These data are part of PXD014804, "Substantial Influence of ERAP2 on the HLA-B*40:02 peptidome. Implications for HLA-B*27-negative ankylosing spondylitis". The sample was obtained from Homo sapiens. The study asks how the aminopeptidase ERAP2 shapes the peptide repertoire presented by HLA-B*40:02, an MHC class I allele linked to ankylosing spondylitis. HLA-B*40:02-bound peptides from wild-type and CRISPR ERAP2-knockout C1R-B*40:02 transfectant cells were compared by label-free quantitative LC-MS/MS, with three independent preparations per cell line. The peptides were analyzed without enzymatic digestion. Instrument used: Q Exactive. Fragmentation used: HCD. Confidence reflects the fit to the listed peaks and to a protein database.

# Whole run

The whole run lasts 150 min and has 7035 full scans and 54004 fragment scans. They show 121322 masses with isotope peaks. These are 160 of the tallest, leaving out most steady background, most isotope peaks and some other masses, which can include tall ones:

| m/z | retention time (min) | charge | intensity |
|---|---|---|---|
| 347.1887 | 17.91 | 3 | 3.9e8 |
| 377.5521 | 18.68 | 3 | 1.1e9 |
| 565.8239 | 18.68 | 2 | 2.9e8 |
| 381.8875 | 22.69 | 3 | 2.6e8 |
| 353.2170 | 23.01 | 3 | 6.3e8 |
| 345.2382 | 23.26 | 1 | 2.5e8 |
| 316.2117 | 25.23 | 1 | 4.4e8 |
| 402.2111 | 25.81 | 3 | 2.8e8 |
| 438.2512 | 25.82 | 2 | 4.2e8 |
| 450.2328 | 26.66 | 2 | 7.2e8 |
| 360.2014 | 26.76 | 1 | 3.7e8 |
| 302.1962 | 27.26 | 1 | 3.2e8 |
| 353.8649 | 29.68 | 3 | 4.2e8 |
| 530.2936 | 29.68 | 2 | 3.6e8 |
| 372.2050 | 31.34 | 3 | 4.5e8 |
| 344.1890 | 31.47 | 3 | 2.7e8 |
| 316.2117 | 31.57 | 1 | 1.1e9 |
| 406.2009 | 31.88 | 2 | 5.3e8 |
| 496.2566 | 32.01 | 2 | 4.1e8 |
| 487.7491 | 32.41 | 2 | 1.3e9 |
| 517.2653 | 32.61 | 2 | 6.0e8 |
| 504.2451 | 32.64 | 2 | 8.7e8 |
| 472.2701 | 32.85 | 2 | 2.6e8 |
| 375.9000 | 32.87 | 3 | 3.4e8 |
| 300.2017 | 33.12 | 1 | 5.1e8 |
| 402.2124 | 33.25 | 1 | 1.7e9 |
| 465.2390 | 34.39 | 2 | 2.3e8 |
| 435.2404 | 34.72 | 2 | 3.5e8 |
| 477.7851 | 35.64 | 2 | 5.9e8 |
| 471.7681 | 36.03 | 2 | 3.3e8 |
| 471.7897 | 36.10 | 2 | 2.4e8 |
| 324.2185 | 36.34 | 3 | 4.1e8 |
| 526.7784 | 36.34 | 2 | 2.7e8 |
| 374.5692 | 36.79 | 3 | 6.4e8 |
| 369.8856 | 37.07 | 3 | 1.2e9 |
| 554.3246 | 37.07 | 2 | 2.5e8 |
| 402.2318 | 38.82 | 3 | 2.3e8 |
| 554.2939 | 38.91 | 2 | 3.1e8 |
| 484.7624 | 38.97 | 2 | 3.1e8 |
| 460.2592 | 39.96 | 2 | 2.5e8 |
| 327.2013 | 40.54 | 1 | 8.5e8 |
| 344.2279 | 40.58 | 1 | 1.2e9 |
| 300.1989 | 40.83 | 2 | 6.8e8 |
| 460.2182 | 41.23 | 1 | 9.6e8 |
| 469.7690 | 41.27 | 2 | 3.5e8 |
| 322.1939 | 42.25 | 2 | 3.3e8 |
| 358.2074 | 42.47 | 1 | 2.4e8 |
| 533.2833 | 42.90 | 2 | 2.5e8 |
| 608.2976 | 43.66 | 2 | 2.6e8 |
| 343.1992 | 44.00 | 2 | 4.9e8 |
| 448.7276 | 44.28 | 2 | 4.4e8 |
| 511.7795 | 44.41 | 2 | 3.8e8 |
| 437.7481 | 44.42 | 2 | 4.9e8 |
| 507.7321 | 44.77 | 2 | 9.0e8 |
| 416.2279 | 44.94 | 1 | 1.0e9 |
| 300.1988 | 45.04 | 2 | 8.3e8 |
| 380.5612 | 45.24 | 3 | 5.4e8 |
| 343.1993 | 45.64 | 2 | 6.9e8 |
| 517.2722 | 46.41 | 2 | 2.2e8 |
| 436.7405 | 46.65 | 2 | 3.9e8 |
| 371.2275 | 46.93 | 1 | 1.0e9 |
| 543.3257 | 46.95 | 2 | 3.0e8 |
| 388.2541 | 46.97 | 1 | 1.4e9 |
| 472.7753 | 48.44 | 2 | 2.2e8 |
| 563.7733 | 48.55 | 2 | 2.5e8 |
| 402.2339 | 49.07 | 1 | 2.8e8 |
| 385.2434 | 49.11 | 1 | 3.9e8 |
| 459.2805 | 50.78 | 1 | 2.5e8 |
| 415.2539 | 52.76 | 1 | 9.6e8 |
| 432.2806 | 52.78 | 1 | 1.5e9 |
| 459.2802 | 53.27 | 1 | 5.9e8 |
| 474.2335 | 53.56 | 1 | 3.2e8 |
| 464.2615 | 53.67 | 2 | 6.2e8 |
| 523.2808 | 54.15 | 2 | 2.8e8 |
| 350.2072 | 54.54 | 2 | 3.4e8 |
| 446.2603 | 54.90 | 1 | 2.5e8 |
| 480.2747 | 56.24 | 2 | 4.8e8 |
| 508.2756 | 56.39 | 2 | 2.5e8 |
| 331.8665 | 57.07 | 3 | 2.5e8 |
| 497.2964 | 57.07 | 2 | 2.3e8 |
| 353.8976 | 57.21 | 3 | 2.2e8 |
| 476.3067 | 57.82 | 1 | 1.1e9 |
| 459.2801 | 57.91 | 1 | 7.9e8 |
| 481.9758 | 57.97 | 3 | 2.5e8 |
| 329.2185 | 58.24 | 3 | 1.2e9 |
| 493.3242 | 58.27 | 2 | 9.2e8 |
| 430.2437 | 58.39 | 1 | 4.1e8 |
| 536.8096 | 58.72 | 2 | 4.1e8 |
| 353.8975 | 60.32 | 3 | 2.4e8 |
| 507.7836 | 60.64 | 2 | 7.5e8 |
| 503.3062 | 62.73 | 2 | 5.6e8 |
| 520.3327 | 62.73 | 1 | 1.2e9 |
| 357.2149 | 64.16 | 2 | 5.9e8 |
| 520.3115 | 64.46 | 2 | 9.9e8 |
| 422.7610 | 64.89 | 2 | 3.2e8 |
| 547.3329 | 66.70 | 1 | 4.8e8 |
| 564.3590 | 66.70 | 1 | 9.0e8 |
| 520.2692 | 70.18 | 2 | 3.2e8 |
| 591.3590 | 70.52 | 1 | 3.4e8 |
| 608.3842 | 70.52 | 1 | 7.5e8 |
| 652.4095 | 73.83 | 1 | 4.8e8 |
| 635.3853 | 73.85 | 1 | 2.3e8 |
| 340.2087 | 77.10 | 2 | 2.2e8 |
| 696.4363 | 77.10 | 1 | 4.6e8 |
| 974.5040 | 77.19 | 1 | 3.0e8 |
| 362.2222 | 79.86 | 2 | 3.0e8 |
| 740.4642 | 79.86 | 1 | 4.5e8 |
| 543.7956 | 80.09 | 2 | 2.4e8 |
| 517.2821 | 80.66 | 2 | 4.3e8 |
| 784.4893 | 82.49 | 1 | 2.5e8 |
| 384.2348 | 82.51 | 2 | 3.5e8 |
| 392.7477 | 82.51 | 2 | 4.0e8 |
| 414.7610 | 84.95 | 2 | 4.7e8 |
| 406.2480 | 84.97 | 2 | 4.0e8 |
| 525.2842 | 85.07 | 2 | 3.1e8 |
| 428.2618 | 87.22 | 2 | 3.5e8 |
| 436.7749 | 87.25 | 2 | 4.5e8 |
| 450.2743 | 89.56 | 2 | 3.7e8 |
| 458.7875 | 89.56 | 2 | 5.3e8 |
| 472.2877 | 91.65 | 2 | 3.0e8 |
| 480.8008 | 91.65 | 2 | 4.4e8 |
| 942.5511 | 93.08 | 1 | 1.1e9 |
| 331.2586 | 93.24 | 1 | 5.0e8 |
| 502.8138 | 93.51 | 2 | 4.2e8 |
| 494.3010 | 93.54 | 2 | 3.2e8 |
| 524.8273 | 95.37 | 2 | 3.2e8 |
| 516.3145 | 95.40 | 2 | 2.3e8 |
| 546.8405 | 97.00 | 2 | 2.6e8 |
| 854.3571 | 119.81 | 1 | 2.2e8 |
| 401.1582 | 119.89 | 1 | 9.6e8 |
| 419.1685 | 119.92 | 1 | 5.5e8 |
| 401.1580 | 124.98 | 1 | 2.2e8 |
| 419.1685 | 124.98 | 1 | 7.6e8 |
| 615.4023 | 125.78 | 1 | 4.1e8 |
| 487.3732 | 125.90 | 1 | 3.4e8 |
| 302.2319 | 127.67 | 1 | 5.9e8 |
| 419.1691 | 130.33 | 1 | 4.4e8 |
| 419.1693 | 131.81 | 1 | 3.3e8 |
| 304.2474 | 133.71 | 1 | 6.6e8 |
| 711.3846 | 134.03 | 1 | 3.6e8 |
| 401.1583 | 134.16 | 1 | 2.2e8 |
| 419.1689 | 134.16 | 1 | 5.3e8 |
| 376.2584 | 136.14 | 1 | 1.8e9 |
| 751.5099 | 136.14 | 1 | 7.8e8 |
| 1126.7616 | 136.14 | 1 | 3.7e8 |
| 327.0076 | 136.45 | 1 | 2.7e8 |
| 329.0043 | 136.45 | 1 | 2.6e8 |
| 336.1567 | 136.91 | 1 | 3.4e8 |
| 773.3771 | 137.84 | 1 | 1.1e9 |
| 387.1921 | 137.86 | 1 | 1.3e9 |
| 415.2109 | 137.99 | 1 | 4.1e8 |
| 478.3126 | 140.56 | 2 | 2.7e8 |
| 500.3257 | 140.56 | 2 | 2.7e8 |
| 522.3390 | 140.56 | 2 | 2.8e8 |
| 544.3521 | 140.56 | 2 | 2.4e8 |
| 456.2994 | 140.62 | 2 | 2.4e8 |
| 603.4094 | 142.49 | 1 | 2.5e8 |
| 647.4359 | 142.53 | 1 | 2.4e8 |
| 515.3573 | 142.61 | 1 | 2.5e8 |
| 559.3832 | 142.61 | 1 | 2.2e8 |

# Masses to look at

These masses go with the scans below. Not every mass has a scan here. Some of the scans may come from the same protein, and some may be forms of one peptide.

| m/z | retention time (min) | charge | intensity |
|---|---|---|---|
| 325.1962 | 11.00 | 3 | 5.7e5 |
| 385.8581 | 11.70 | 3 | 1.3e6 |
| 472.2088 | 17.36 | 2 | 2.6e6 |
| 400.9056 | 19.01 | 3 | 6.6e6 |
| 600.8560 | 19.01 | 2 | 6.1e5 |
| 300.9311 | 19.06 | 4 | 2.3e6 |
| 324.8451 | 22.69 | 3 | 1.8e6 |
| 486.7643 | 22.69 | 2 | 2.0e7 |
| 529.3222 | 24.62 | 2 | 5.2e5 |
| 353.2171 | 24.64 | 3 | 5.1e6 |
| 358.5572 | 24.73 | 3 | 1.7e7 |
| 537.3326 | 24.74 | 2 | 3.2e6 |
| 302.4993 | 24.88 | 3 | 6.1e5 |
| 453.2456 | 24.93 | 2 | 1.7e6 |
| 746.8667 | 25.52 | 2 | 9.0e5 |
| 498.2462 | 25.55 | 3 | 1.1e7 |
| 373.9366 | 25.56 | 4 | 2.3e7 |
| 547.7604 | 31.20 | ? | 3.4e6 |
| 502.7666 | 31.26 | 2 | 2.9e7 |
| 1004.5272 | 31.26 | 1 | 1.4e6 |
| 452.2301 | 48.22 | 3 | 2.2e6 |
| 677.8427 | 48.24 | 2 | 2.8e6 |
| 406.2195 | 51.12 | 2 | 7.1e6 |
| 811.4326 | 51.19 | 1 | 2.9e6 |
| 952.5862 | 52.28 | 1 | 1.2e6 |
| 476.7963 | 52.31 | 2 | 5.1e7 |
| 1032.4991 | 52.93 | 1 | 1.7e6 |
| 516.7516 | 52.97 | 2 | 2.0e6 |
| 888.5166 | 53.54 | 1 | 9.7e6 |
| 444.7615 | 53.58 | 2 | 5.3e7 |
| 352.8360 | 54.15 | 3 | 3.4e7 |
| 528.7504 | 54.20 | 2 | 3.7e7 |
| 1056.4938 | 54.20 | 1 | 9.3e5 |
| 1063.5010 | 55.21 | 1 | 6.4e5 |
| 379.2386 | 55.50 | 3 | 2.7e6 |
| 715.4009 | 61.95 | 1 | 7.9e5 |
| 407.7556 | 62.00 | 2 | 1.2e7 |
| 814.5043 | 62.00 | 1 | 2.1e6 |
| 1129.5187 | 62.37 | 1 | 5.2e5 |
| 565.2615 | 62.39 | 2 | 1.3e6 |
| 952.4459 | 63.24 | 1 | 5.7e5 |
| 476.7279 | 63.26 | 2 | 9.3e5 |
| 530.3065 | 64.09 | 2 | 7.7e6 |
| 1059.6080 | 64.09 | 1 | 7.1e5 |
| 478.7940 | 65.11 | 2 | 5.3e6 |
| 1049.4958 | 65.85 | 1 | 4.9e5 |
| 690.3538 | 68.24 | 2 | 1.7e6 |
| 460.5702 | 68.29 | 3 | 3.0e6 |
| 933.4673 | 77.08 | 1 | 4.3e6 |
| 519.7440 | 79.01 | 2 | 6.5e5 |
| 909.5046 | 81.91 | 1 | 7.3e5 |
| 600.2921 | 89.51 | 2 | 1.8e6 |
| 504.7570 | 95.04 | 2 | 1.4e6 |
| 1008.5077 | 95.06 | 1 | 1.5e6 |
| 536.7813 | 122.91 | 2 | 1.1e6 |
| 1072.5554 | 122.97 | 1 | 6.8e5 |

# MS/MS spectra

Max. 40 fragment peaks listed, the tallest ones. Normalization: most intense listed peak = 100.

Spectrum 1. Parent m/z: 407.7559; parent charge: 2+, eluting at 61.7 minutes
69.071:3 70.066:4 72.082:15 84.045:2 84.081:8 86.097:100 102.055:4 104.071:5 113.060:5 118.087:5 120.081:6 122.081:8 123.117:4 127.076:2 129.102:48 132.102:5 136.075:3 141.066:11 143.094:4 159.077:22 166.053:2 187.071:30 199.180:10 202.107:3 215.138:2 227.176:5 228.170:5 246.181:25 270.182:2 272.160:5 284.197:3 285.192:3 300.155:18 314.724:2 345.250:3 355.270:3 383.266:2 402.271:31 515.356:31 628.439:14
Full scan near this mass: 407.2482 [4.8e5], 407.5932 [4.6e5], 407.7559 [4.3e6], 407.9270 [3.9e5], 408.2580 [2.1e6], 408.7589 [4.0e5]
Peak annotations: 118.087 = y1+ +V | 246.181 = y2+ +K | 345.250 = y3+ +V | 402.271 = y4+ +G | 515.356 = y5+ +I | 628.439 = y6+ +I | 314.724 = y6++ | 187.071 = b2+ +GE | 300.155 = b3+ +I | 228.170 = y2-H2O+ | 159.077 = a2+ | 272.160 = a3+ | 199.180 = II-CO internal | 227.176 = II internal | 270.182 = IGV internal | 284.197 = IIG internal | 285.192 = GVK internal | 383.266 = IIGV internal | 72.082 = imm. V | 84.045 = imm. E-H2O | 84.081 = imm. K-NH3 | 86.097 = imm. L/I | 102.055 = imm. E
Peptide call: GEIIGVKV
Certainty: 99%
Source protein: Inorganic pyrophosphatase (PPA1, Q15181)

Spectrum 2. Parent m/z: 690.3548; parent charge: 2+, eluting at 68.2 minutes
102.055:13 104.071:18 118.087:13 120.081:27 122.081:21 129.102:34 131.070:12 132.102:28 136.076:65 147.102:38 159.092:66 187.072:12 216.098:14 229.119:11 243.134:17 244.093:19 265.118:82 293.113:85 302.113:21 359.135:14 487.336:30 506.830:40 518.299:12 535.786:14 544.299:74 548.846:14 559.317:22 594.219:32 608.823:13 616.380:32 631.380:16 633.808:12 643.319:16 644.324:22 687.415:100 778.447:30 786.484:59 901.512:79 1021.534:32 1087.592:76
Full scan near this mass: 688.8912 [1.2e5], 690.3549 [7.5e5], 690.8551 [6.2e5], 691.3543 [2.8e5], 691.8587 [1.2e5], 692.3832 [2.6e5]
Peak annotations: 132.102 = y1+ +I | 487.336 = y4+ +ARK | 616.380 = y5+ +E | 687.415 = y6+ +A | 786.484 = y7+ +V | 901.512 = y8+ +D | 1087.592 = y9+ +W | 544.299 = y9++ | 608.823 = y10++ +E | 293.113 = b2+ +YE | 594.219 = b4+ +WD | 535.786 = y9-NH3++ | 265.118 = a2+ | 302.113 = WD internal | 102.055 = imm. E | 136.076 = imm. Y | 159.092 = imm. W
Peptide call: YEWDVAEARKI
Certainty: 99%
Source protein: Elongation factor 2 (EEF2, P13639)

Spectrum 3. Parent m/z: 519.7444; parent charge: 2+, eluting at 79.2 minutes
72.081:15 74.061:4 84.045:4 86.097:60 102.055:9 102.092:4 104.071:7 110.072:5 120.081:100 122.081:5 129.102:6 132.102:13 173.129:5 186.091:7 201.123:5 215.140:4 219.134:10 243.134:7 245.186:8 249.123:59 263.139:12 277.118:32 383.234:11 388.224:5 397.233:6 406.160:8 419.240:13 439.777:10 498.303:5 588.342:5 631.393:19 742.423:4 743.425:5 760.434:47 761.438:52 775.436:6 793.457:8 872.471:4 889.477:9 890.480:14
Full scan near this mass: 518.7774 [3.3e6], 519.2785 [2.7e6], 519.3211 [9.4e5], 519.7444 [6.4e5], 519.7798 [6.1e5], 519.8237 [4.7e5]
Peak annotations: 219.134 = y2+ +TV | 201.123 = y2-H2O+ | 72.081 = imm. V | 74.061 = imm. T | 84.045 = imm. E-H2O | 86.097 = imm. L/I | 102.055 = imm. E | 120.081 = imm. F
Peptide call: PEFADM(+15.99)ITV
Certainty: 40%
Alternatives: NASMSESLSI 10%
Source protein: Kinesin-like protein KIF23 (KIF23, Q02241), if the peptide is right
Probably mixed in: FEELVRPF, 2+, precursor 518.78. Ions: 263.139 = y2+ | 277.118 = b2+ | 406.160 = b3+ | 419.240 = y3+ | 631.393 = y5+ | 760.434 = y6+ | 889.477 = y7+

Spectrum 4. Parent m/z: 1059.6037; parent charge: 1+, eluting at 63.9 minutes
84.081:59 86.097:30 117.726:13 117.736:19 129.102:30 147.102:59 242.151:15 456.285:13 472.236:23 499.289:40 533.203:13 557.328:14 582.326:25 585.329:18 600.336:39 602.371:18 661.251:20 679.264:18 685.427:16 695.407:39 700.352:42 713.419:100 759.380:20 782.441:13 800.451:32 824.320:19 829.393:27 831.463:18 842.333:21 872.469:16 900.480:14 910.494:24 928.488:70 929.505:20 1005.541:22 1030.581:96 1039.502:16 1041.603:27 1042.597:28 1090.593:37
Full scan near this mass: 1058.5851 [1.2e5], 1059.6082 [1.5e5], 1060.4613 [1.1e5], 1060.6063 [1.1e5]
Peak annotations: 499.289 = b4+ | 600.336 = b5+ +T | 713.419 = b6+ +I | 800.451 = b7+ +S | 242.151 = y2-H2O+ | 582.326 = b5-H2O+ | 695.407 = b6-H2O+ | 782.441 = b7-H2O+ | 910.494 = b8-H2O+ | 685.427 = a6+ | 1041.603 = p-H2O+ | 1042.597 = p-NH3+ | 456.285 = QITI internal | 84.081 = imm. K-NH3 | 86.097 = imm. L/I
Peptide call: KEQITISQL
Certainty: 99%
Source protein: Kinesin-like protein KIF23 (KIF23, Q02241)

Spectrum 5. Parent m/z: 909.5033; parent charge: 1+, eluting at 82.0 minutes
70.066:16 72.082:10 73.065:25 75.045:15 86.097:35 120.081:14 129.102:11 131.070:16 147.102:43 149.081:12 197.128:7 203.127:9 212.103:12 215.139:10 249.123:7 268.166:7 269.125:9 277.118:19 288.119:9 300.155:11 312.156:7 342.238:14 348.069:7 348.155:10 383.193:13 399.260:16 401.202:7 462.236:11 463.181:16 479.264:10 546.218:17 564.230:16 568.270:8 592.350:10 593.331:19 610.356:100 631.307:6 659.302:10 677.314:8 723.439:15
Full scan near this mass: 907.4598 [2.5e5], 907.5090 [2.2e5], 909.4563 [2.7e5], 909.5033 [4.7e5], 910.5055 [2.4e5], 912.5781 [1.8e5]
Peak annotations: 342.238 = y3+ +PLL | 399.260 = y4+ +G | 610.356 = y6+ +PN | 723.439 = y7+ +L | 300.155 = b3+ +GEL | 568.270 = b6+ +PNG | 593.331 = y6-NH3+ | 268.166 = GPL internal | 269.125 = PNG internal | 479.264 = PNGPL internal | 70.066 = imm. P | 86.097 = imm. L/I
Peptide call: GELPNGPLL
Certainty: 99%
Source protein: Tubby-related protein 4 (TULP4, Q9NRJ4)

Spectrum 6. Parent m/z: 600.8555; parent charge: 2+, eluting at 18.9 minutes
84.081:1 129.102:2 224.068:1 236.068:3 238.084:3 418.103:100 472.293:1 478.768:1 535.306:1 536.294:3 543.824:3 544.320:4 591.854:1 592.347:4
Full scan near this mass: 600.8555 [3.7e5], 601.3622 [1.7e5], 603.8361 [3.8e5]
Peak annotations: 472.293 = y7++ | 478.768 = b7++ | 535.306 = b8++ +I | 591.854 = p-H2O++ | 592.347 = p-NH3++ | 84.081 = imm. K-NH3
Peptide call: KEREKERIL
Certainty: 90%
Source protein: Eukaryotic translation initiation factor 3 subunit A (EIF3A, Q14152)

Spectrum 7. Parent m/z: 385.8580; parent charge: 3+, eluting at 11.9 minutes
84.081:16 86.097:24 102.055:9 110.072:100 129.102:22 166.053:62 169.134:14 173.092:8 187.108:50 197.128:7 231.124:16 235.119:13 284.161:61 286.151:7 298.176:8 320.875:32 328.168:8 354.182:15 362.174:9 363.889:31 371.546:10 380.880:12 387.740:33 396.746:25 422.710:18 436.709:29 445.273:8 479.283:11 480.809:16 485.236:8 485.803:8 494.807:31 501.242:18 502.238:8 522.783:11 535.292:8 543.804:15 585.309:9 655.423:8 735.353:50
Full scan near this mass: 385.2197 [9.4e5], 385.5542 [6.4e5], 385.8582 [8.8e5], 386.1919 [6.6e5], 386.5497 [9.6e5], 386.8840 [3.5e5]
Peak annotations: 187.108 = y2+ +PA | 284.161 = y3+ +P | 328.168 = y6++ +PHH | 286.151 = b2+ +RE | 501.242 = b4+ +TN | 735.353 = b6+ +PH | 436.709 = b7++ +H | 485.236 = b8++ +P | 102.055 = imm. E | 110.072 = imm. H
Peptide call: RETNPHHPPA
Certainty: 90%
Source protein: Pre-mRNA-processing factor 6 (PRPF6, O94906)

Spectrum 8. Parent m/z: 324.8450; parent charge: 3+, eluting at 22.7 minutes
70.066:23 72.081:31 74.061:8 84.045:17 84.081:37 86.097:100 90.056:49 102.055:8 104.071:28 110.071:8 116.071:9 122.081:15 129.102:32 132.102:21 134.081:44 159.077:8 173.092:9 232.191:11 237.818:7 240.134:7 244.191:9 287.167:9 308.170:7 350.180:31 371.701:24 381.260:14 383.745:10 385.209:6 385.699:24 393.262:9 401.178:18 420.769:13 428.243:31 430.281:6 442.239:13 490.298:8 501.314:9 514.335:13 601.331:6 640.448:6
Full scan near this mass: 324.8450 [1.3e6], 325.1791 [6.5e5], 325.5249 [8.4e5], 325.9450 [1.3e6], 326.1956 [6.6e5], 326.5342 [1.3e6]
Peak annotations: 90.056 = y1+ +A | 430.281 = y4+ +RAI | 501.314 = y5+ +A | 401.178 = b3+ +RED | 350.180 = b6++ +AAR | 385.699 = b7++ +A | 442.239 = b8++ +I | 84.045 = imm. E-H2O | 86.097 = imm. L/I | 102.055 = imm. E
Peptide call: REDAARAIA
Certainty: 99%
Source protein: Eukaryotic translation initiation factor 3 subunit G (EIF3G, O75821)

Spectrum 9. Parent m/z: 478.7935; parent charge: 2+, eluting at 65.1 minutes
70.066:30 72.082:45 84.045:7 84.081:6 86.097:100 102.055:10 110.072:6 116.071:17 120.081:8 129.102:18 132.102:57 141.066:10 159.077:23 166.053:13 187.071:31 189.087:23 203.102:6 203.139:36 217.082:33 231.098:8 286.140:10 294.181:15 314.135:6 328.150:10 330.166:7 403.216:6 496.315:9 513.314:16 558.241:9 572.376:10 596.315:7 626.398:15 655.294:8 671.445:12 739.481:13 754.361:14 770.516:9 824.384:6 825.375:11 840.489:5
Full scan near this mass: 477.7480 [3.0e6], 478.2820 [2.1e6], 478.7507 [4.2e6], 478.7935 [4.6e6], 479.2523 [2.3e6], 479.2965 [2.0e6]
Peak annotations: 132.102 = y1+ +L | 572.376 = y5+ | 671.445 = y6+ +V | 770.516 = y7+ +V | 187.071 = b2+ +GE | 286.140 = b3+ +V | 159.077 = a2+ | 72.082 = imm. V | 84.045 = imm. E-H2O | 84.081 = imm. K-NH3 | 86.097 = imm. L/I | 102.055 = imm. E
Peptide call: GEVVKIAQL
Certainty: 98%
Source protein: E1A-binding protein p400 (EP400, Q96L91)
Probably mixed in: TETEPPVAL, 2+, precursor 478.75. Ions: 203.139 = y2+ | 231.098 = b2+ | 496.315 = y5+ | 558.241 = b5+ | 655.294 = b6+ | 754.361 = b7+

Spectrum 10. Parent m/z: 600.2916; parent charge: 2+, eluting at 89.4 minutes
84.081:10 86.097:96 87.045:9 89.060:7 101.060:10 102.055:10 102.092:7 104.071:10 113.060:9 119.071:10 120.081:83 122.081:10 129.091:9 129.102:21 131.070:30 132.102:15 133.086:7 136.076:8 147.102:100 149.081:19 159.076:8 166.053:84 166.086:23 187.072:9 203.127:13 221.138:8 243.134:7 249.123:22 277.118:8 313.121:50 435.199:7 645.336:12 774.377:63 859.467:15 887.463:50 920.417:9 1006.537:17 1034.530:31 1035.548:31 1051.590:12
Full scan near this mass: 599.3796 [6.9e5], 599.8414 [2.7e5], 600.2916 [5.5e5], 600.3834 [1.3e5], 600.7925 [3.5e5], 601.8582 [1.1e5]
Peak annotations: 166.053 = y1+ +M(+15.99) | 313.121 = y2+ +F | 435.199 = b3+ +RDY | 645.336 = b5+ +PL | 774.377 = b6+ +E | 887.463 = b7+ +L | 1034.530 = b8+ +F | 249.123 = y2-CH4SO+ | 859.467 = a7+ | 1006.537 = a8+ | 243.134 = LE internal | 86.097 = imm. L/I | 102.055 = imm. E | 120.081 = imm. F | 136.076 = imm. Y
Peptide call: RDYPLELFM(+15.99)
Certainty: 90%
Source protein: 2-oxoisovalerate dehydrogenase subunit alpha, mitochondrial (BCKDHA, P12694)

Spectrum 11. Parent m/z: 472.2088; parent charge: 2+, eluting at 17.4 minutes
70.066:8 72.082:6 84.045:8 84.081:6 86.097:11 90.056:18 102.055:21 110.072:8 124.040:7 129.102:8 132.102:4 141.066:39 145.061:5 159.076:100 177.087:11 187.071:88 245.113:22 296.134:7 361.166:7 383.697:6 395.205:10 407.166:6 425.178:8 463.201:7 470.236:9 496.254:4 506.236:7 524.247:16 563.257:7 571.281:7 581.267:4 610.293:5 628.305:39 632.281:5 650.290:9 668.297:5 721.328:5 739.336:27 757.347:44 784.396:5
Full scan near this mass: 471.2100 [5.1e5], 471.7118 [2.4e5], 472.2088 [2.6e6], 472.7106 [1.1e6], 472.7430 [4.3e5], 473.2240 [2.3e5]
Peak annotations: 90.056 = y1+ +A | 177.087 = y2+ +S | 470.236 = y5+ +HVG | 571.281 = y6+ +T | 628.305 = y7+ +G | 757.347 = y8+ +E | 187.071 = b2+ +GE | 610.293 = y7-H2O+ | 739.336 = y8-H2O+ | 159.076 = a2+ | 463.201 = p-H2O++ | 145.061 = GS internal | 296.134 = GTH internal | 395.205 = GTHV internal | 425.178 = EGTH internal | 72.082 = imm. V | 84.045 = imm. E-H2O | 102.055 = imm. E | 110.072 = imm. H
Peptide call: GEEGTHVGSA
Certainty: 98%
Source protein: 2-oxoisovalerate dehydrogenase subunit alpha, mitochondrial (BCKDHA, P12694)

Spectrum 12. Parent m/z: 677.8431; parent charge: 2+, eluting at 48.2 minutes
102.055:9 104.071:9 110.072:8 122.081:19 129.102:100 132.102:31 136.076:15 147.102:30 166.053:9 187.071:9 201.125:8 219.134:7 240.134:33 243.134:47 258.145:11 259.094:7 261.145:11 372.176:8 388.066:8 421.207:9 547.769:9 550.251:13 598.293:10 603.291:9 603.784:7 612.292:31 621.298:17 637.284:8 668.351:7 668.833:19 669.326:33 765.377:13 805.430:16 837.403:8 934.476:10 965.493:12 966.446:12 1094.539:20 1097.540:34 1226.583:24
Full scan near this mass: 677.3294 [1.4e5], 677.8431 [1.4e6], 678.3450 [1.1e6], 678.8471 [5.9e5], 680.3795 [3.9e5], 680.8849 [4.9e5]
Peak annotations: 132.102 = y1+ +L | 261.145 = y2+ +E | 805.430 = y7+ | 934.476 = y8+ +E | 1097.540 = y9+ +Y | 1226.583 = y10+ +E | 258.145 = b2+ +KE | 421.207 = b3+ +Y | 550.251 = b4+ +E | 637.284 = b5+ +S | 765.377 = b6+ +K | 965.493 = b8+ +SL | 1094.539 = b9+ +E | 547.769 = b9++ | 612.292 = b10++ +E | 243.134 = y2-H2O+ | 372.176 = y3-H2O+ | 240.134 = b2-H2O+ | 603.291 = b10-H2O++ | 603.784 = b10-NH3++ | 668.833 = p-H2O++ | 669.326 = p-NH3++ | 201.125 = SL internal | 259.094 = EE internal | 102.055 = imm. E | 136.076 = imm. Y
Peptide call: KEYESKSLEEL
Certainty: 99%
Source protein: Nuclear pore complex protein Nup98-Nup96 (NUP98, P52948)

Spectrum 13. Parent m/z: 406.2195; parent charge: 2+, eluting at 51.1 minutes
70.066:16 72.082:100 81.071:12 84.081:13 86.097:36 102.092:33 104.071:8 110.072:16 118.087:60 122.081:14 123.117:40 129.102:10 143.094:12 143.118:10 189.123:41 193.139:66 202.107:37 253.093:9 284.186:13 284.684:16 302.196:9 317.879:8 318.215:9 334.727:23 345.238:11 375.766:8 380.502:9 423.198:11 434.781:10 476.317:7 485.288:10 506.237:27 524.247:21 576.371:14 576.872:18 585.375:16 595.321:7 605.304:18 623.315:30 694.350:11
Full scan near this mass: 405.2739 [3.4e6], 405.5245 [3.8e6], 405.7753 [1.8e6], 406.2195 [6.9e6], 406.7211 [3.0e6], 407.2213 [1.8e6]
Peak annotations: 118.087 = y1+ +V | 189.123 = y2+ +A | 253.093 = b2+ +HD | 423.198 = b4+ +GI | 524.247 = b5+ +T | 623.315 = b6+ +V | 694.350 = b7+ +A | 506.237 = b5-H2O+ | 605.304 = b6-H2O+ | 595.321 = a6+ | 72.082 = imm. V | 86.097 = imm. L/I | 110.072 = imm. H
Peptide call: HDGITVAV
Certainty: 95%
Source protein: Ragulator complex protein LAMTOR5 (LAMTOR5, O43504)

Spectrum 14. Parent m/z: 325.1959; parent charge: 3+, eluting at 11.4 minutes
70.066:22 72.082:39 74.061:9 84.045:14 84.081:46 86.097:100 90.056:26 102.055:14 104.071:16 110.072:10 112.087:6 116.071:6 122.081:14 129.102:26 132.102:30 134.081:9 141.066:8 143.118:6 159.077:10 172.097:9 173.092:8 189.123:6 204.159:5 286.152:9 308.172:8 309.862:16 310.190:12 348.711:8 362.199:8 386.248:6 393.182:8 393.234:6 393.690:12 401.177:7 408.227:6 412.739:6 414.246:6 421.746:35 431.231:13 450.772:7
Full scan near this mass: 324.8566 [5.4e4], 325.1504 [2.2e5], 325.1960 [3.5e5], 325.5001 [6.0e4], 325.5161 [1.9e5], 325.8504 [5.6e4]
Peak annotations: 132.102 = y1+ +L | 189.123 = y2+ +G | 286.152 = b2+ +RE | 414.246 = b3+ +K | 393.234 = b7++ | 421.746 = b8++ +G | 348.711 = b6-H2O++ | 412.739 = b8-H2O++ | 386.248 = a3+ | 74.061 = imm. T | 84.045 = imm. E-H2O | 84.081 = imm. K-NH3 | 86.097 = imm. L/I | 102.055 = imm. E | 112.087 = imm. R-NH3
Peptide call: REKTKAAGL
Certainty: 90%
Source protein: Max dimerization protein 4 (MXD4, Q14582)

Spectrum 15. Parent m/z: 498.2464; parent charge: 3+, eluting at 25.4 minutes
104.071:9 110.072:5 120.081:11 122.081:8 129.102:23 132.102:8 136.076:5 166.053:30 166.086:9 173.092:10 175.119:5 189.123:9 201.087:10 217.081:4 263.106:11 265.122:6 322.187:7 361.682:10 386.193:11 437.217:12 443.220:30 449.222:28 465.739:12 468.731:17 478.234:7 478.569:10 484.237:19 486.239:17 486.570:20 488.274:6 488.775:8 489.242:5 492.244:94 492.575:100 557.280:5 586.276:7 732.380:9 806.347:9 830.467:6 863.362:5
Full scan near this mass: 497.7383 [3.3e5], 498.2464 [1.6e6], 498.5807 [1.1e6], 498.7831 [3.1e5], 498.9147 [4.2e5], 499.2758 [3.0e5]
Peak annotations: 166.086 = y1+ +F | 322.187 = y2+ +R | 437.217 = y3+ +D | 361.682 = y5++ +RE | 468.731 = y7++ +VD | 557.280 = b4+ | 386.193 = b6++ +VD | 586.276 = b9++ +RED | 492.244 = p-H2O+++ | 492.575 = p-NH3+++ | 120.081 = imm. F
Peptide call: RERDVDREDRF
Certainty: 99%
Source protein: Eukaryotic translation initiation factor 3 subunit A (EIF3A, Q14152)

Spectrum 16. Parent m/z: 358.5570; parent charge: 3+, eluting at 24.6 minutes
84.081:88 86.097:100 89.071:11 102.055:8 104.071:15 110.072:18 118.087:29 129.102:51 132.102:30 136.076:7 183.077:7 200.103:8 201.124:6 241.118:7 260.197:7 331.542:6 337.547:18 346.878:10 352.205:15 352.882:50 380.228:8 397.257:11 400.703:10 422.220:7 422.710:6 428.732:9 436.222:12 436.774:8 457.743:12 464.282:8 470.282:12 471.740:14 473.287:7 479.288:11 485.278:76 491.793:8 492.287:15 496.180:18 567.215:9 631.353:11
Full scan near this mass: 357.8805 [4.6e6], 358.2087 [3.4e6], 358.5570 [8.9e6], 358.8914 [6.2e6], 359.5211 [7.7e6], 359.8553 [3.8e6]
Peak annotations: 118.087 = y1+ +V | 473.287 = y8++ | 201.124 = y2-H2O+ | 464.282 = y8-H2O++ | 241.118 = b2-NH3+ | 470.282 = b8-NH3++ | 352.882 = p-NH3+++ | 84.081 = imm. K-NH3 | 86.097 = imm. L/I | 102.055 = imm. E
Peptide call: KEVEKKLTV
Certainty: 90%
Source protein: PSME3-interacting protein (PSME3IP1, Q9GZU8)

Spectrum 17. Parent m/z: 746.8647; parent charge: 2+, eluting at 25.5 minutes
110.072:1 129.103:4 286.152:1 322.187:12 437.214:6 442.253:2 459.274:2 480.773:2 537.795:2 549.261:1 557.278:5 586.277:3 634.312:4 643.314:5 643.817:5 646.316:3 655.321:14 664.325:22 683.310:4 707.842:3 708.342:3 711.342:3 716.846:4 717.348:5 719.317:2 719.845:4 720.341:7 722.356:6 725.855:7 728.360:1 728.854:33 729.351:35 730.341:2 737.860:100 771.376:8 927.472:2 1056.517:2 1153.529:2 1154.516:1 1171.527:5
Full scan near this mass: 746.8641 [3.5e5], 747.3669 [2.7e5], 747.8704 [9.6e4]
Same neutral mass as scan 15, at another charge and at about the same time. Shared peaks include scan 15's b4+, b9++, y2+ and y3+.
Peak annotations: 322.187 = y2+ +RF | 437.214 = y3+ +D | 722.356 = y5+ +RE | 286.152 = b2+ +RE | 442.253 = b3+ +R | 557.278 = b4+ +D | 771.376 = b6+ +VD | 927.472 = b7+ +R | 1056.517 = b8+ +E | 586.277 = b9++ +D | 664.325 = b10++ +R | 1153.529 = b9-H2O+ | 1154.516 = b9-NH3+ | 655.321 = b10-H2O++ | 737.860 = p-H2O++
Peptide call: RERDVDREDRF
Certainty: 99%
Source protein: Eukaryotic translation initiation factor 3 subunit A (EIF3A, Q14152)

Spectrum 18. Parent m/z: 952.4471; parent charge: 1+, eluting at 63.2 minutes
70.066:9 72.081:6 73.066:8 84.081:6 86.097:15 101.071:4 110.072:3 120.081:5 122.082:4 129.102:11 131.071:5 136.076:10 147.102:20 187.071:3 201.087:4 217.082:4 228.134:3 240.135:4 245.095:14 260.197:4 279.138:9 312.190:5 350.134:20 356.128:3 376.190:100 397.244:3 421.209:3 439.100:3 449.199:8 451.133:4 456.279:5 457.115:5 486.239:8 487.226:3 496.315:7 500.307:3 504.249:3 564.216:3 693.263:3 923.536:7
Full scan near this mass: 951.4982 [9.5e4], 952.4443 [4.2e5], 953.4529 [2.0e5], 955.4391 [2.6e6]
Peak annotations: 279.138 = y2+ +M(+15.99)L | 376.190 = y3+ +P | 504.249 = y4+ +Q | 187.071 = b2+ +GE | 350.134 = b3+ +Y | 449.199 = b4+ +V | 312.190 = y3-CH4SO+ | 486.239 = y4-H2O+ | 487.226 = y4-NH3+ | 421.209 = a4+ | 228.134 = VQ internal | 245.095 = PM(+15.99) internal | 70.066 = imm. P | 72.081 = imm. V | 86.097 = imm. L/I | 101.071 = imm. Q | 136.076 = imm. Y
Peptide call: GEYVQPM(+15.99)L
Certainty: 99%
Source protein: Transport and Golgi organization protein 2 homolog (TANGO2, Q6ICL3)

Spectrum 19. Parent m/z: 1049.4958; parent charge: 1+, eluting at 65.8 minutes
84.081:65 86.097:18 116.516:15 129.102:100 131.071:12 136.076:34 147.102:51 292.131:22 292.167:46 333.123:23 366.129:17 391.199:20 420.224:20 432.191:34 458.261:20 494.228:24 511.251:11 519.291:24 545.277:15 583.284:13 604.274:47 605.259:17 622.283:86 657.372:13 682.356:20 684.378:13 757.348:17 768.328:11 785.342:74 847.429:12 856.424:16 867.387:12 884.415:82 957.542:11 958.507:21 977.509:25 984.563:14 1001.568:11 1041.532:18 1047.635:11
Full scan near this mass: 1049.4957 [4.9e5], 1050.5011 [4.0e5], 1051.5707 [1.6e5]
Peak annotations: 684.378 = y5+ | 847.429 = y6+ +Y | 366.129 = b3+ +SDY | 494.228 = b4+ +K | 622.283 = b5+ +Q | 785.342 = b6+ +Y | 884.415 = b7+ +V | 604.274 = b5-H2O+ | 605.259 = b5-NH3+ | 768.328 = b6-NH3+ | 867.387 = b7-NH3+ | 757.348 = a6+ | 856.424 = a7+ | 391.199 = QYV internal | 420.224 = YKQ internal | 519.291 = KQYV internal | 583.284 = YKQY internal | 84.081 = imm. K-NH3 | 136.076 = imm. Y
Peptide call: SDYKQYVF
Certainty: 99%
Source protein: Flotillin-2 (FLOT2, Q14254)

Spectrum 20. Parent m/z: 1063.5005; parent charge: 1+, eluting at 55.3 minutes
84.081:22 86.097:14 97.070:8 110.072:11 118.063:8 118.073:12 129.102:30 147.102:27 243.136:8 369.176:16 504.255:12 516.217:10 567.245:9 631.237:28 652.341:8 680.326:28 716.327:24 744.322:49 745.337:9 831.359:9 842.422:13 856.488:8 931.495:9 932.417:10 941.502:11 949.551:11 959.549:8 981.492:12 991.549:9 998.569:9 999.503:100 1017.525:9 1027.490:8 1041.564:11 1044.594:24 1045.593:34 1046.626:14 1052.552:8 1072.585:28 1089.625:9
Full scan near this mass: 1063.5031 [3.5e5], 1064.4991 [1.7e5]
Peak annotations: 369.176 = b3+ +(-17.03)-QEK | 516.217 = b4+ +M(+15.99) | 631.237 = b5+ +D | 744.322 = b6+ +I | 831.359 = b7+ +S | 932.417 = b8+ +T | 567.245 = b5-CH4SO+ | 680.326 = b6-CH4SO+ | 716.327 = a6+ | 999.503 = p-CH4SO+ | 84.081 = imm. K-NH3 | 86.097 = imm. L/I
Peptide call: (-17.03)-QEKM(+15.99)DISTL
Certainty: 99%
Source protein: SH3 and PX domain-containing protein 2A (SH3PXD2A, Q5TCZ1)

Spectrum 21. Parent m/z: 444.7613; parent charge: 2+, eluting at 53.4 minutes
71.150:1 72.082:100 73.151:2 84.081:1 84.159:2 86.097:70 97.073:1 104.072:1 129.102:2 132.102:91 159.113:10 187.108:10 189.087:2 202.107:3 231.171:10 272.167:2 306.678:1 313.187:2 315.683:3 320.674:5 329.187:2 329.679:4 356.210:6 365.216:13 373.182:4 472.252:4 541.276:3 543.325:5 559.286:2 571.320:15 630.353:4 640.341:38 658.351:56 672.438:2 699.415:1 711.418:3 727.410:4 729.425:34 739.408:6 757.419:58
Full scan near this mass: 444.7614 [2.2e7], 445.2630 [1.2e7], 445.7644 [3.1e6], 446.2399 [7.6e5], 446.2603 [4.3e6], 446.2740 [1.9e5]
Peak annotations: 132.102 = y1+ +L | 231.171 = y2+ +V | 672.438 = y6+ | 373.182 = b3+ +SER | 472.252 = b4+ +V | 571.320 = b5+ +V | 658.351 = b6+ +S | 329.679 = b6++ | 757.419 = b7+ +V | 640.341 = b6-H2O+ | 320.674 = b6-H2O++ | 739.408 = b7-H2O+ | 189.087 = a2+ | 543.325 = a5+ | 630.353 = a6+ | 729.425 = a7+ | 159.113 = VS-CO internal | 187.108 = VS internal | 72.082 = imm. V | 86.097 = imm. L/I
Peptide call: SERVVSVL
Certainty: 99%
Source protein: Succinate dehydrogenase [ubiquinone] cytochrome b small subunit, mitochondrial (SDHD, O14521)

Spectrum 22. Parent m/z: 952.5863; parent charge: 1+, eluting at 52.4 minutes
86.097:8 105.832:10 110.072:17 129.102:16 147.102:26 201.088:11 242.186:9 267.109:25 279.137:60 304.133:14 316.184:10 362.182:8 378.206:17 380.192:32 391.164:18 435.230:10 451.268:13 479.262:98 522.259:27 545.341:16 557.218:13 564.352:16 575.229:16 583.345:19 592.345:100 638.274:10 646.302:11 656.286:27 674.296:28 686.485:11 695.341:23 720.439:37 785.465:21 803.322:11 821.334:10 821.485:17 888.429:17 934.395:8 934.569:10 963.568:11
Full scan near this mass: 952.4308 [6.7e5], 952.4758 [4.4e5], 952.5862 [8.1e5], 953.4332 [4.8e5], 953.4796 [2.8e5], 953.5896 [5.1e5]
Peak annotations: 686.485 = y6+ | 267.109 = b2+ +HE | 380.192 = b3+ +L | 479.262 = b4+ +V | 592.345 = b5+ +I | 720.439 = b6+ +K | 821.485 = b7+ +T | 451.268 = a4+ | 564.352 = a5+ | 934.569 = p-H2O+ | 242.186 = IK internal | 86.097 = imm. L/I | 110.072 = imm. H
Peptide call: HELVIKTL
Certainty: 99%
Source protein: Regulator of MON1-CCZ1 complex (RMC1, Q96DM3)
Probably mixed in: AETESGVM(+15.99)L, 1+, precursor 952.43. Ions: 201.088 = b2+ | 279.137 = y2+ | 378.206 = y3+ | 435.230 = y4+ | 522.259 = y5+ | 575.229 = b6+ | 674.296 = b7+ | 821.334 = b8+

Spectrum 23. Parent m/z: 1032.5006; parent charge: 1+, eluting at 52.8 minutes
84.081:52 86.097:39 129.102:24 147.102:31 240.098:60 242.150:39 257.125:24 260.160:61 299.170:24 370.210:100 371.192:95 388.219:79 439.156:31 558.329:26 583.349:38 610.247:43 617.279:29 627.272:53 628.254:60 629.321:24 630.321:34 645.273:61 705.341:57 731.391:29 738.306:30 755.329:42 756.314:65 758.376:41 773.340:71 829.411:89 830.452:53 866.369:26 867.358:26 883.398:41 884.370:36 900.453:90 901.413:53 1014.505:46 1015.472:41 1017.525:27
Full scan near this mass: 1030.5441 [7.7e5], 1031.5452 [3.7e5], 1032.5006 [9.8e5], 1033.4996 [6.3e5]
Peak annotations: 260.160 = y2+ +QL | 388.219 = y3+ +Q | 558.329 = y5+ +GL | 645.273 = b7+ | 773.340 = b8+ +Q | 901.413 = b9+ +Q | 242.150 = y2-H2O+ | 370.210 = y3-H2O+ | 829.411 = y8-NH3+ | 627.272 = b7-H2O+ | 628.254 = b7-NH3+ | 755.329 = b8-H2O+ | 756.314 = b8-NH3+ | 883.398 = b9-H2O+ | 884.370 = b9-NH3+ | 1014.505 = p-H2O+ | 1015.472 = p-NH3+ | 257.125 = QQ internal | 299.170 = GLQ internal | 86.097 = imm. L/I
Peptide call: GENSSGLQQL
Certainty: 90%
Source protein: Sorting nexin-19 (SNX19, Q92543)

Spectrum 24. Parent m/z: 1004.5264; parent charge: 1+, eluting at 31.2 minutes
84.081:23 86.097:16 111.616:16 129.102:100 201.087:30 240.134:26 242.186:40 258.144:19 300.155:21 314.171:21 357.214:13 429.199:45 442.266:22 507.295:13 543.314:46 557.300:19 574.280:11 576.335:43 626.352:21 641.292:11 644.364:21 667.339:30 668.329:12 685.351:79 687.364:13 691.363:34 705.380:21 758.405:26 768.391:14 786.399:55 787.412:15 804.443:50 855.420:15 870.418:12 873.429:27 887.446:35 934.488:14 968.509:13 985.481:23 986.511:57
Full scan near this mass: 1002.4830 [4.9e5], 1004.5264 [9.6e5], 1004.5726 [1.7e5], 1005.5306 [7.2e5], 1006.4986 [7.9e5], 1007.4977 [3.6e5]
Peak annotations: 576.335 = y5+ | 705.380 = y6+ +E | 804.443 = y7+ +V | 201.087 = b2+ +AE | 300.155 = b3+ +V | 429.199 = b4+ +E | 557.300 = b5+ +K | 685.351 = b6+ +Q | 786.399 = b7+ +T | 873.429 = b8+ +S | 687.364 = y6-H2O+ | 787.412 = y7-NH3+ | 667.339 = b6-H2O+ | 668.329 = b6-NH3+ | 768.391 = b7-H2O+ | 855.420 = b8-H2O+ | 758.405 = a7+ | 986.511 = p-H2O+ | 240.134 = EK-H2O internal | 258.144 = EK internal | 357.214 = VEK internal | 84.081 = imm. K-NH3 | 86.097 = imm. L/I
Peptide call: AEVEKQTSL
Certainty: 99%
Source protein: ATP-dependent clpX-like chaperone, mitochondrial (CLPX, O76031)

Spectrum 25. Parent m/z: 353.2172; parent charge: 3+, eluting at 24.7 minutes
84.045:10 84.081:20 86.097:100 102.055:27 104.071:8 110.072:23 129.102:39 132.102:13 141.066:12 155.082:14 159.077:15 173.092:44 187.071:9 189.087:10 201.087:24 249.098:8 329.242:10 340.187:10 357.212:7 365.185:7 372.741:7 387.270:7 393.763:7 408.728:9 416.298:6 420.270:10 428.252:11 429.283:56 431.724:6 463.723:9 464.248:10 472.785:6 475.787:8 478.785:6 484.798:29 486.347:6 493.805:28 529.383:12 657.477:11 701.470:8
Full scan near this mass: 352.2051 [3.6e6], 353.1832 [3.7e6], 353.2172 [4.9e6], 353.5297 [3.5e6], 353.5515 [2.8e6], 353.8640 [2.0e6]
Peak annotations: 132.102 = y1+ +I | 416.298 = y3+ +RK | 529.383 = y4+ +I | 657.477 = y5+ +K | 329.242 = y5++ | 393.763 = y6++ +E | 429.283 = y7++ +A | 493.805 = y8++ +E | 201.087 = b2+ +AE | 484.798 = y8-H2O++ | 173.092 = a2+ | 84.045 = imm. E-H2O | 84.081 = imm. K-NH3 | 86.097 = imm. L/I | 102.055 = imm. E
Peptide call: AEAEKIRKI
Certainty: 99%
Source protein: Flotillin-2 (FLOT2, Q14254)

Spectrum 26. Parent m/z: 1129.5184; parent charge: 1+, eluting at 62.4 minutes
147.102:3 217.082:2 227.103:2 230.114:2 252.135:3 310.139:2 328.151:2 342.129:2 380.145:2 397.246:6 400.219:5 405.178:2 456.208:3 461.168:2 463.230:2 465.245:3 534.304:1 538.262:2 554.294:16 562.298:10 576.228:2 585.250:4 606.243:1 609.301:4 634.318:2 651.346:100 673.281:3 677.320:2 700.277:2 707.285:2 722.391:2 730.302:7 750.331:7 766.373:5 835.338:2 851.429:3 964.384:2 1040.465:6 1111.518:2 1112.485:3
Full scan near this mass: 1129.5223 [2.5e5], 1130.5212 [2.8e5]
Peak annotations: 400.219 = y4+ | 554.294 = y6+ +PG | 651.346 = y7+ +P | 766.373 = y8+ +D | 217.082 = b2+ +SE | 576.228 = b5+ +FDP | 673.281 = b6+ +P | 730.302 = b7+ +G | 1040.465 = b10+ +PNV | 634.318 = y7-NH3+ | 1111.518 = p-H2O+ | 1112.485 = p-NH3+ | 252.135 = PPG internal | 310.139 = DPP internal | 463.230 = PPGPN internal | 465.245 = PGPNV internal | 562.298 = PPGPNV internal
Peptide call: SEFDPPGPNVA
Certainty: 99%
Source protein: Eukaryotic translation initiation factor 3 subunit G (EIF3G, O75821)

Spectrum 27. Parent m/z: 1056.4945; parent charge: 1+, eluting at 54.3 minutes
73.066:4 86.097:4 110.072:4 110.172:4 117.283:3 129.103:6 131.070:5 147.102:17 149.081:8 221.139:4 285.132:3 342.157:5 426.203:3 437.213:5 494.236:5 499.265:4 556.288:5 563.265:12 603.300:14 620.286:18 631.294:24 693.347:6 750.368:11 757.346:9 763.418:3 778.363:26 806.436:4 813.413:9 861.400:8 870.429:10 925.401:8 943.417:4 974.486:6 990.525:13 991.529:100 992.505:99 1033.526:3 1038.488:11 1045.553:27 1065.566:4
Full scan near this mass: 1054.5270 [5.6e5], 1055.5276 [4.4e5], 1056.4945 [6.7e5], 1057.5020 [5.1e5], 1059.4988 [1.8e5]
Peak annotations: 426.203 = y3+ +FM(+15.99)L | 563.265 = y4+ +H | 620.286 = y5+ +G | 757.346 = y6+ +H | 870.429 = y7+ +L | 437.213 = b4+ | 494.236 = b5+ +G | 631.294 = b6+ +H | 778.363 = b7+ +F | 925.401 = b8+ +M(+15.99) | 499.265 = y4-CH4SO+ | 556.288 = y5-CH4SO+ | 693.347 = y6-CH4SO+ | 861.400 = b8-CH4SO+ | 603.300 = a6+ | 750.368 = a7+ | 1038.488 = p-H2O+ | 342.157 = GHF internal | 86.097 = imm. L/I | 110.072 = imm. H
Peptide call: GELHGHFM(+15.99)L
Certainty: 99%
Source protein: Zinc finger protein 428 (ZNF428, Q96B54)

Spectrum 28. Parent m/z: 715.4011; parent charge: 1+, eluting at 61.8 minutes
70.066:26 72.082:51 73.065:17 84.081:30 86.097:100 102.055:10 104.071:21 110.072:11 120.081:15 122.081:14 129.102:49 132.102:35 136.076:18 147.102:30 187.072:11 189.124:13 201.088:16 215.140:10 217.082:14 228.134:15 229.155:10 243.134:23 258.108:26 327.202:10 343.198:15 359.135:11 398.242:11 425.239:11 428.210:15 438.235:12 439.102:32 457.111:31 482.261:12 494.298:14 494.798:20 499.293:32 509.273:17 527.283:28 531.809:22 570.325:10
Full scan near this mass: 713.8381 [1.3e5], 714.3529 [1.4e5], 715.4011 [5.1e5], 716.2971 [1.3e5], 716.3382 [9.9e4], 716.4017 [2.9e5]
Peak annotations: 189.124 = y2+ +AV | 201.088 = b2+ +AE | 258.108 = b3+ +G | 428.210 = b5+ +LG | 527.283 = b6+ +V | 327.202 = y4-H2O+ | 509.273 = b6-H2O+ | 228.134 = GLG internal | 72.082 = imm. V | 86.097 = imm. L/I | 102.055 = imm. E
Peptide call: AEGLGVAV
Certainty: 80%
Source protein: Major facilitator superfamily domain-containing protein 12 (MFSD12, Q6NUT3), if the peptide is right

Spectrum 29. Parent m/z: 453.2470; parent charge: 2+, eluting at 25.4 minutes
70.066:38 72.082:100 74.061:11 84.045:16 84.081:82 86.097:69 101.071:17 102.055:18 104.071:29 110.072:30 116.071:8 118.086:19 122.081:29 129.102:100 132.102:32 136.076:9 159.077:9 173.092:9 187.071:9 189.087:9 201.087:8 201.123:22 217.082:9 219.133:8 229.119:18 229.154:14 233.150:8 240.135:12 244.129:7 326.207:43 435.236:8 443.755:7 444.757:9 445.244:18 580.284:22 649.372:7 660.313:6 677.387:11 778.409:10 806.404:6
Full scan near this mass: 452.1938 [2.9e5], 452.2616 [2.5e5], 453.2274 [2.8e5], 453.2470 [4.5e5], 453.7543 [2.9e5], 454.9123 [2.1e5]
Peak annotations: 132.102 = y1+ +L | 229.154 = y2+ +P | 326.207 = y3+ +P | 580.284 = b6+ | 240.135 = b2-H2O+ | 660.313 = b7-NH3+ | 70.066 = imm. P | 84.045 = imm. E-H2O | 84.081 = imm. K-NH3 | 86.097 = imm. L/I | 102.055 = imm. E | 110.072 = imm. H
Peptide call: KEGAGHPPL
Certainty: 90%
Source protein: Leukocyte immunoglobulin-like receptor subfamily A member 2 (LILRA2, Q8N149)

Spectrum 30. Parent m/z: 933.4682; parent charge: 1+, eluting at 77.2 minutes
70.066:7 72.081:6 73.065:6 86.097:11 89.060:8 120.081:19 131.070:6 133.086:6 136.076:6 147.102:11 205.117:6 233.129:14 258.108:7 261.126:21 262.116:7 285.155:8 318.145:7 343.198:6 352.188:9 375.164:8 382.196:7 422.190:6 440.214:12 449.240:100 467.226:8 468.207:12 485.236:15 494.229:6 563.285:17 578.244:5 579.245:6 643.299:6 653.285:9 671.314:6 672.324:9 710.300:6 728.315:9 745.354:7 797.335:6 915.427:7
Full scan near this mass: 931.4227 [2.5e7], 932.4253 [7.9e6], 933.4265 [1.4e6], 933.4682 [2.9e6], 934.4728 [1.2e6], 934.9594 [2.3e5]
Peak annotations: 352.188 = y3+ +YGL | 449.240 = y4+ +P | 563.285 = y5+ +N | 258.108 = b3+ +AEG | 485.236 = b5+ +LN | 745.354 = b7+ +PY | 467.226 = b5-H2O+ | 468.207 = b5-NH3+ | 233.129 = PY-CO internal | 261.126 = PY internal | 285.155 = GLN internal | 318.145 = PYG internal | 375.164 = NPY internal | 70.066 = imm. P | 86.097 = imm. L/I | 136.076 = imm. Y
Peptide call: AEGLNPYGL
Certainty: 99%
Source protein: Fermitin family homolog 3 (FERMT3, Q86UX7)

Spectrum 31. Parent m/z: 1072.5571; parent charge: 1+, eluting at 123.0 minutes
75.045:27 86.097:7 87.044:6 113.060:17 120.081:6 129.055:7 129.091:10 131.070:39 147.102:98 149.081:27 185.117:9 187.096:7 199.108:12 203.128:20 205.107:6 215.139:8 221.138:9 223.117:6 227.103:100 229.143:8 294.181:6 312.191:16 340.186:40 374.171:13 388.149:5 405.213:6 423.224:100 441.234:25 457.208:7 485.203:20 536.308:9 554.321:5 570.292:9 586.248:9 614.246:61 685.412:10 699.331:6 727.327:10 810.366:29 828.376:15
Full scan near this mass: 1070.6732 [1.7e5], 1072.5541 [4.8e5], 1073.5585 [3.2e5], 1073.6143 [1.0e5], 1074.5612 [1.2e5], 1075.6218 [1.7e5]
Peak annotations: 685.412 = y6+ | 388.149 = b3+ +(-17.03)-QEF | 485.203 = b4+ +P | 614.246 = b5+ +E | 727.327 = b6+ +I | 828.376 = b7+ +T | 810.366 = b7-H2O+ | 457.208 = a4+ | 586.248 = a5+ | 699.331 = a6+ | 86.097 = imm. L/I | 120.081 = imm. F
Peptide call: (-17.03)-QEFPEITIL
Certainty: 99%
Source protein: Uracil phosphoribosyltransferase homolog (UPRT, Q96BW1)

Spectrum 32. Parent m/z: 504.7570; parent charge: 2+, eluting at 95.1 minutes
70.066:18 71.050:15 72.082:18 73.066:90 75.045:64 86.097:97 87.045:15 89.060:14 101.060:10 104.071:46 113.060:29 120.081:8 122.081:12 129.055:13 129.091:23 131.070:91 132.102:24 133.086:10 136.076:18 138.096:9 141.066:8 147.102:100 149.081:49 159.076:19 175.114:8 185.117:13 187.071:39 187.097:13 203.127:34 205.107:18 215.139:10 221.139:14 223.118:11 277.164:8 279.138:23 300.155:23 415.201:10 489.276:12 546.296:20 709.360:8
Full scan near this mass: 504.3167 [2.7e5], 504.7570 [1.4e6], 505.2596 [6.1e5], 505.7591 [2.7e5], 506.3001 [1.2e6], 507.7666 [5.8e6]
Peak annotations: 132.102 = y1+ +L | 279.138 = y2+ +M(+15.99) | 489.276 = y4+ +PL | 546.296 = y5+ +G | 709.360 = y6+ +Y | 187.071 = b2+ +GE | 300.155 = b3+ +L | 215.139 = y2-CH4SO+ | 159.076 = a2+ | 415.201 = GPLM(+15.99) internal | 70.066 = imm. P | 86.097 = imm. L/I | 136.076 = imm. Y
Peptide call: GELYGPLM(+15.99)L
Certainty: 99%
Source protein: Protein YIPF3 (YIPF3, Q9GZM5)

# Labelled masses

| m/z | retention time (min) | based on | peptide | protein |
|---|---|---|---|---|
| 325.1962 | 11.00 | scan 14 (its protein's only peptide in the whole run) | REKTKAAGL | MXD4 (rests on one peptide) |
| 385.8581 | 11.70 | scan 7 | RETNPHHPPA | PRPF6 |
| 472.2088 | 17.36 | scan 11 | GEEGTHVGSA | BCKDHA |
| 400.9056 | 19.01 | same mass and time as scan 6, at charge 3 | KEREKERIL | EIF3A |
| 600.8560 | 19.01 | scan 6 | KEREKERIL | EIF3A |
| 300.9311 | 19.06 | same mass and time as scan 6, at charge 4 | KEREKERIL | EIF3A |
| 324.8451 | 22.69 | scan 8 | REDAARAIA | EIF3G |
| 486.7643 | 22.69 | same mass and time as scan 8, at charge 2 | REDAARAIA | EIF3G |
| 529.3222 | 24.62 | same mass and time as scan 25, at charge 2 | AEAEKIRKI | FLOT2 |
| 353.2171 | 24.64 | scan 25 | AEAEKIRKI | FLOT2 |
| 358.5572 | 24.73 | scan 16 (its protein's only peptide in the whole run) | KEVEKKLTV | PSME3IP1 (rests on one peptide) |
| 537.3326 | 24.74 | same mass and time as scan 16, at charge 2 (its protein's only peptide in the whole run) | KEVEKKLTV | PSME3IP1 (rests on one peptide) |
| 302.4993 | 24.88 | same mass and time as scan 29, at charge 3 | KEGAGHPPL | LILRA2 |
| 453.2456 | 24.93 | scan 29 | KEGAGHPPL | LILRA2 |
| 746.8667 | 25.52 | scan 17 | RERDVDREDRF | EIF3A |
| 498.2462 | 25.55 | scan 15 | RERDVDREDRF | EIF3A |
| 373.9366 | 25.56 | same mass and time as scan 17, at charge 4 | RERDVDREDRF | EIF3A |
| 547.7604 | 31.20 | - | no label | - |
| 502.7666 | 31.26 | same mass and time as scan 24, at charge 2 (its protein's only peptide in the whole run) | AEVEKQTSL | CLPX (rests on one peptide) |
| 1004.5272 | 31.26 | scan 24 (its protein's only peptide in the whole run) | AEVEKQTSL | CLPX (rests on one peptide) |
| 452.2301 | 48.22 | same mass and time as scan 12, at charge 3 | KEYESKSLEEL | NUP98 |
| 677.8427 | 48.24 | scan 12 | KEYESKSLEEL | NUP98 |
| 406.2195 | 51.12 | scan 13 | HDGITVAV | LAMTOR5 |
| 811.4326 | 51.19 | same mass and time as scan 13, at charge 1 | HDGITVAV | LAMTOR5 |
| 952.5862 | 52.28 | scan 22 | HELVIKTL | RMC1 |
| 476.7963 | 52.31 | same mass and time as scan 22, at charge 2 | HELVIKTL | RMC1 |
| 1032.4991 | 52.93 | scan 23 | GENSSGLQQL | SNX19 |
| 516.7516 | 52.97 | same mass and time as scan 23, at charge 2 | GENSSGLQQL | SNX19 |
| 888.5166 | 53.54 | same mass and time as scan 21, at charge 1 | SERVVSVL | SDHD |
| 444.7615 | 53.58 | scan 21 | SERVVSVL | SDHD |
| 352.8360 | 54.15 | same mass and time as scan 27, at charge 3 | GELHGHFM(+15.99)L | ZNF428 |
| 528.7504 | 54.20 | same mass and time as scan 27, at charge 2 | GELHGHFM(+15.99)L | ZNF428 |
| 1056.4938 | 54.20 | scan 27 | GELHGHFM(+15.99)L | ZNF428 |
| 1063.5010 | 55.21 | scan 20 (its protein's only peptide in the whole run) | (-17.03)-QEKM(+15.99)DISTL | SH3PXD2A (rests on one peptide) |
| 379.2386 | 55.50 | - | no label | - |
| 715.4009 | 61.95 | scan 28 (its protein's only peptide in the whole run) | AEGLGVAV (uncertain) | MFSD12, if the peptide is right (rests on one peptide) |
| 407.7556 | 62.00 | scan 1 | GEIIGVKV | PPA1 |
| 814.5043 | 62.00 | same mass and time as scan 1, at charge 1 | GEIIGVKV | PPA1 |
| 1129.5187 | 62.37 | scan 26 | SEFDPPGPNVA | EIF3G |
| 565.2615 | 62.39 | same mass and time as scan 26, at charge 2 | SEFDPPGPNVA | EIF3G |
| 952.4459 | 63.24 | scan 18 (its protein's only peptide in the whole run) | GEYVQPM(+15.99)L | TANGO2 (rests on one peptide) |
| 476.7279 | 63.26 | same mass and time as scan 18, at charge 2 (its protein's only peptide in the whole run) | GEYVQPM(+15.99)L | TANGO2 (rests on one peptide) |
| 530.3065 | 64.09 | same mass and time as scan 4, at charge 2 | KEQITISQL | KIF23 |
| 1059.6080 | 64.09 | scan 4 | KEQITISQL | KIF23 |
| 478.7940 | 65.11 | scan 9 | GEVVKIAQL | EP400 |
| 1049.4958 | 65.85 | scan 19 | SDYKQYVF | FLOT2 |
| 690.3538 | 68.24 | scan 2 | YEWDVAEARKI | EEF2 |
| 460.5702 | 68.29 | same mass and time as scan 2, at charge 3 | YEWDVAEARKI | EEF2 |
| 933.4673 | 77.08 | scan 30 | AEGLNPYGL | FERMT3 |
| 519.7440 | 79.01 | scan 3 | PEFADM(+15.99)ITV (only a guess) | KIF23, if the peptide is right |
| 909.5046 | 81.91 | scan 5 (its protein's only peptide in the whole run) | GELPNGPLL | TULP4 (rests on one peptide) |
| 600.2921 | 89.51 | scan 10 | RDYPLELFM(+15.99) | BCKDHA |
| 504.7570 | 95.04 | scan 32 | GELYGPLM(+15.99)L | YIPF3 |
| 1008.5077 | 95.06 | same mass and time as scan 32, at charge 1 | GELYGPLM(+15.99)L | YIPF3 |
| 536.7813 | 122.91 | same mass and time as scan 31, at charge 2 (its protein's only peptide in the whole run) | (-17.03)-QEFPEITIL | UPRT (rests on one peptide) |
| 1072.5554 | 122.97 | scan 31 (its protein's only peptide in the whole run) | (-17.03)-QEFPEITIL | UPRT (rests on one peptide) |

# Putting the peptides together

- Scans 6, 15 and 17: 2 peptides of Eukaryotic translation initiation factor 3 subunit A (EIF3A, Q14152). These scans cover residues 617-625 and 1229-1239 of its 1382 residues.
- Scans 8 and 26: 2 peptides of Eukaryotic translation initiation factor 3 subunit G (EIF3G, O75821). These scans cover residues 108-118 and 290-298 of its 320 residues.
- Scans 10 and 11: 2 peptides of 2-oxoisovalerate dehydrogenase subunit alpha, mitochondrial (BCKDHA, P12694). These scans cover residues 136-145 and 167-175 of its 445 residues.
- Scans 19 and 25: 2 peptides of Flotillin-2 (FLOT2, Q14254). These scans cover residues 22-29 and 314-322 of its 428 residues.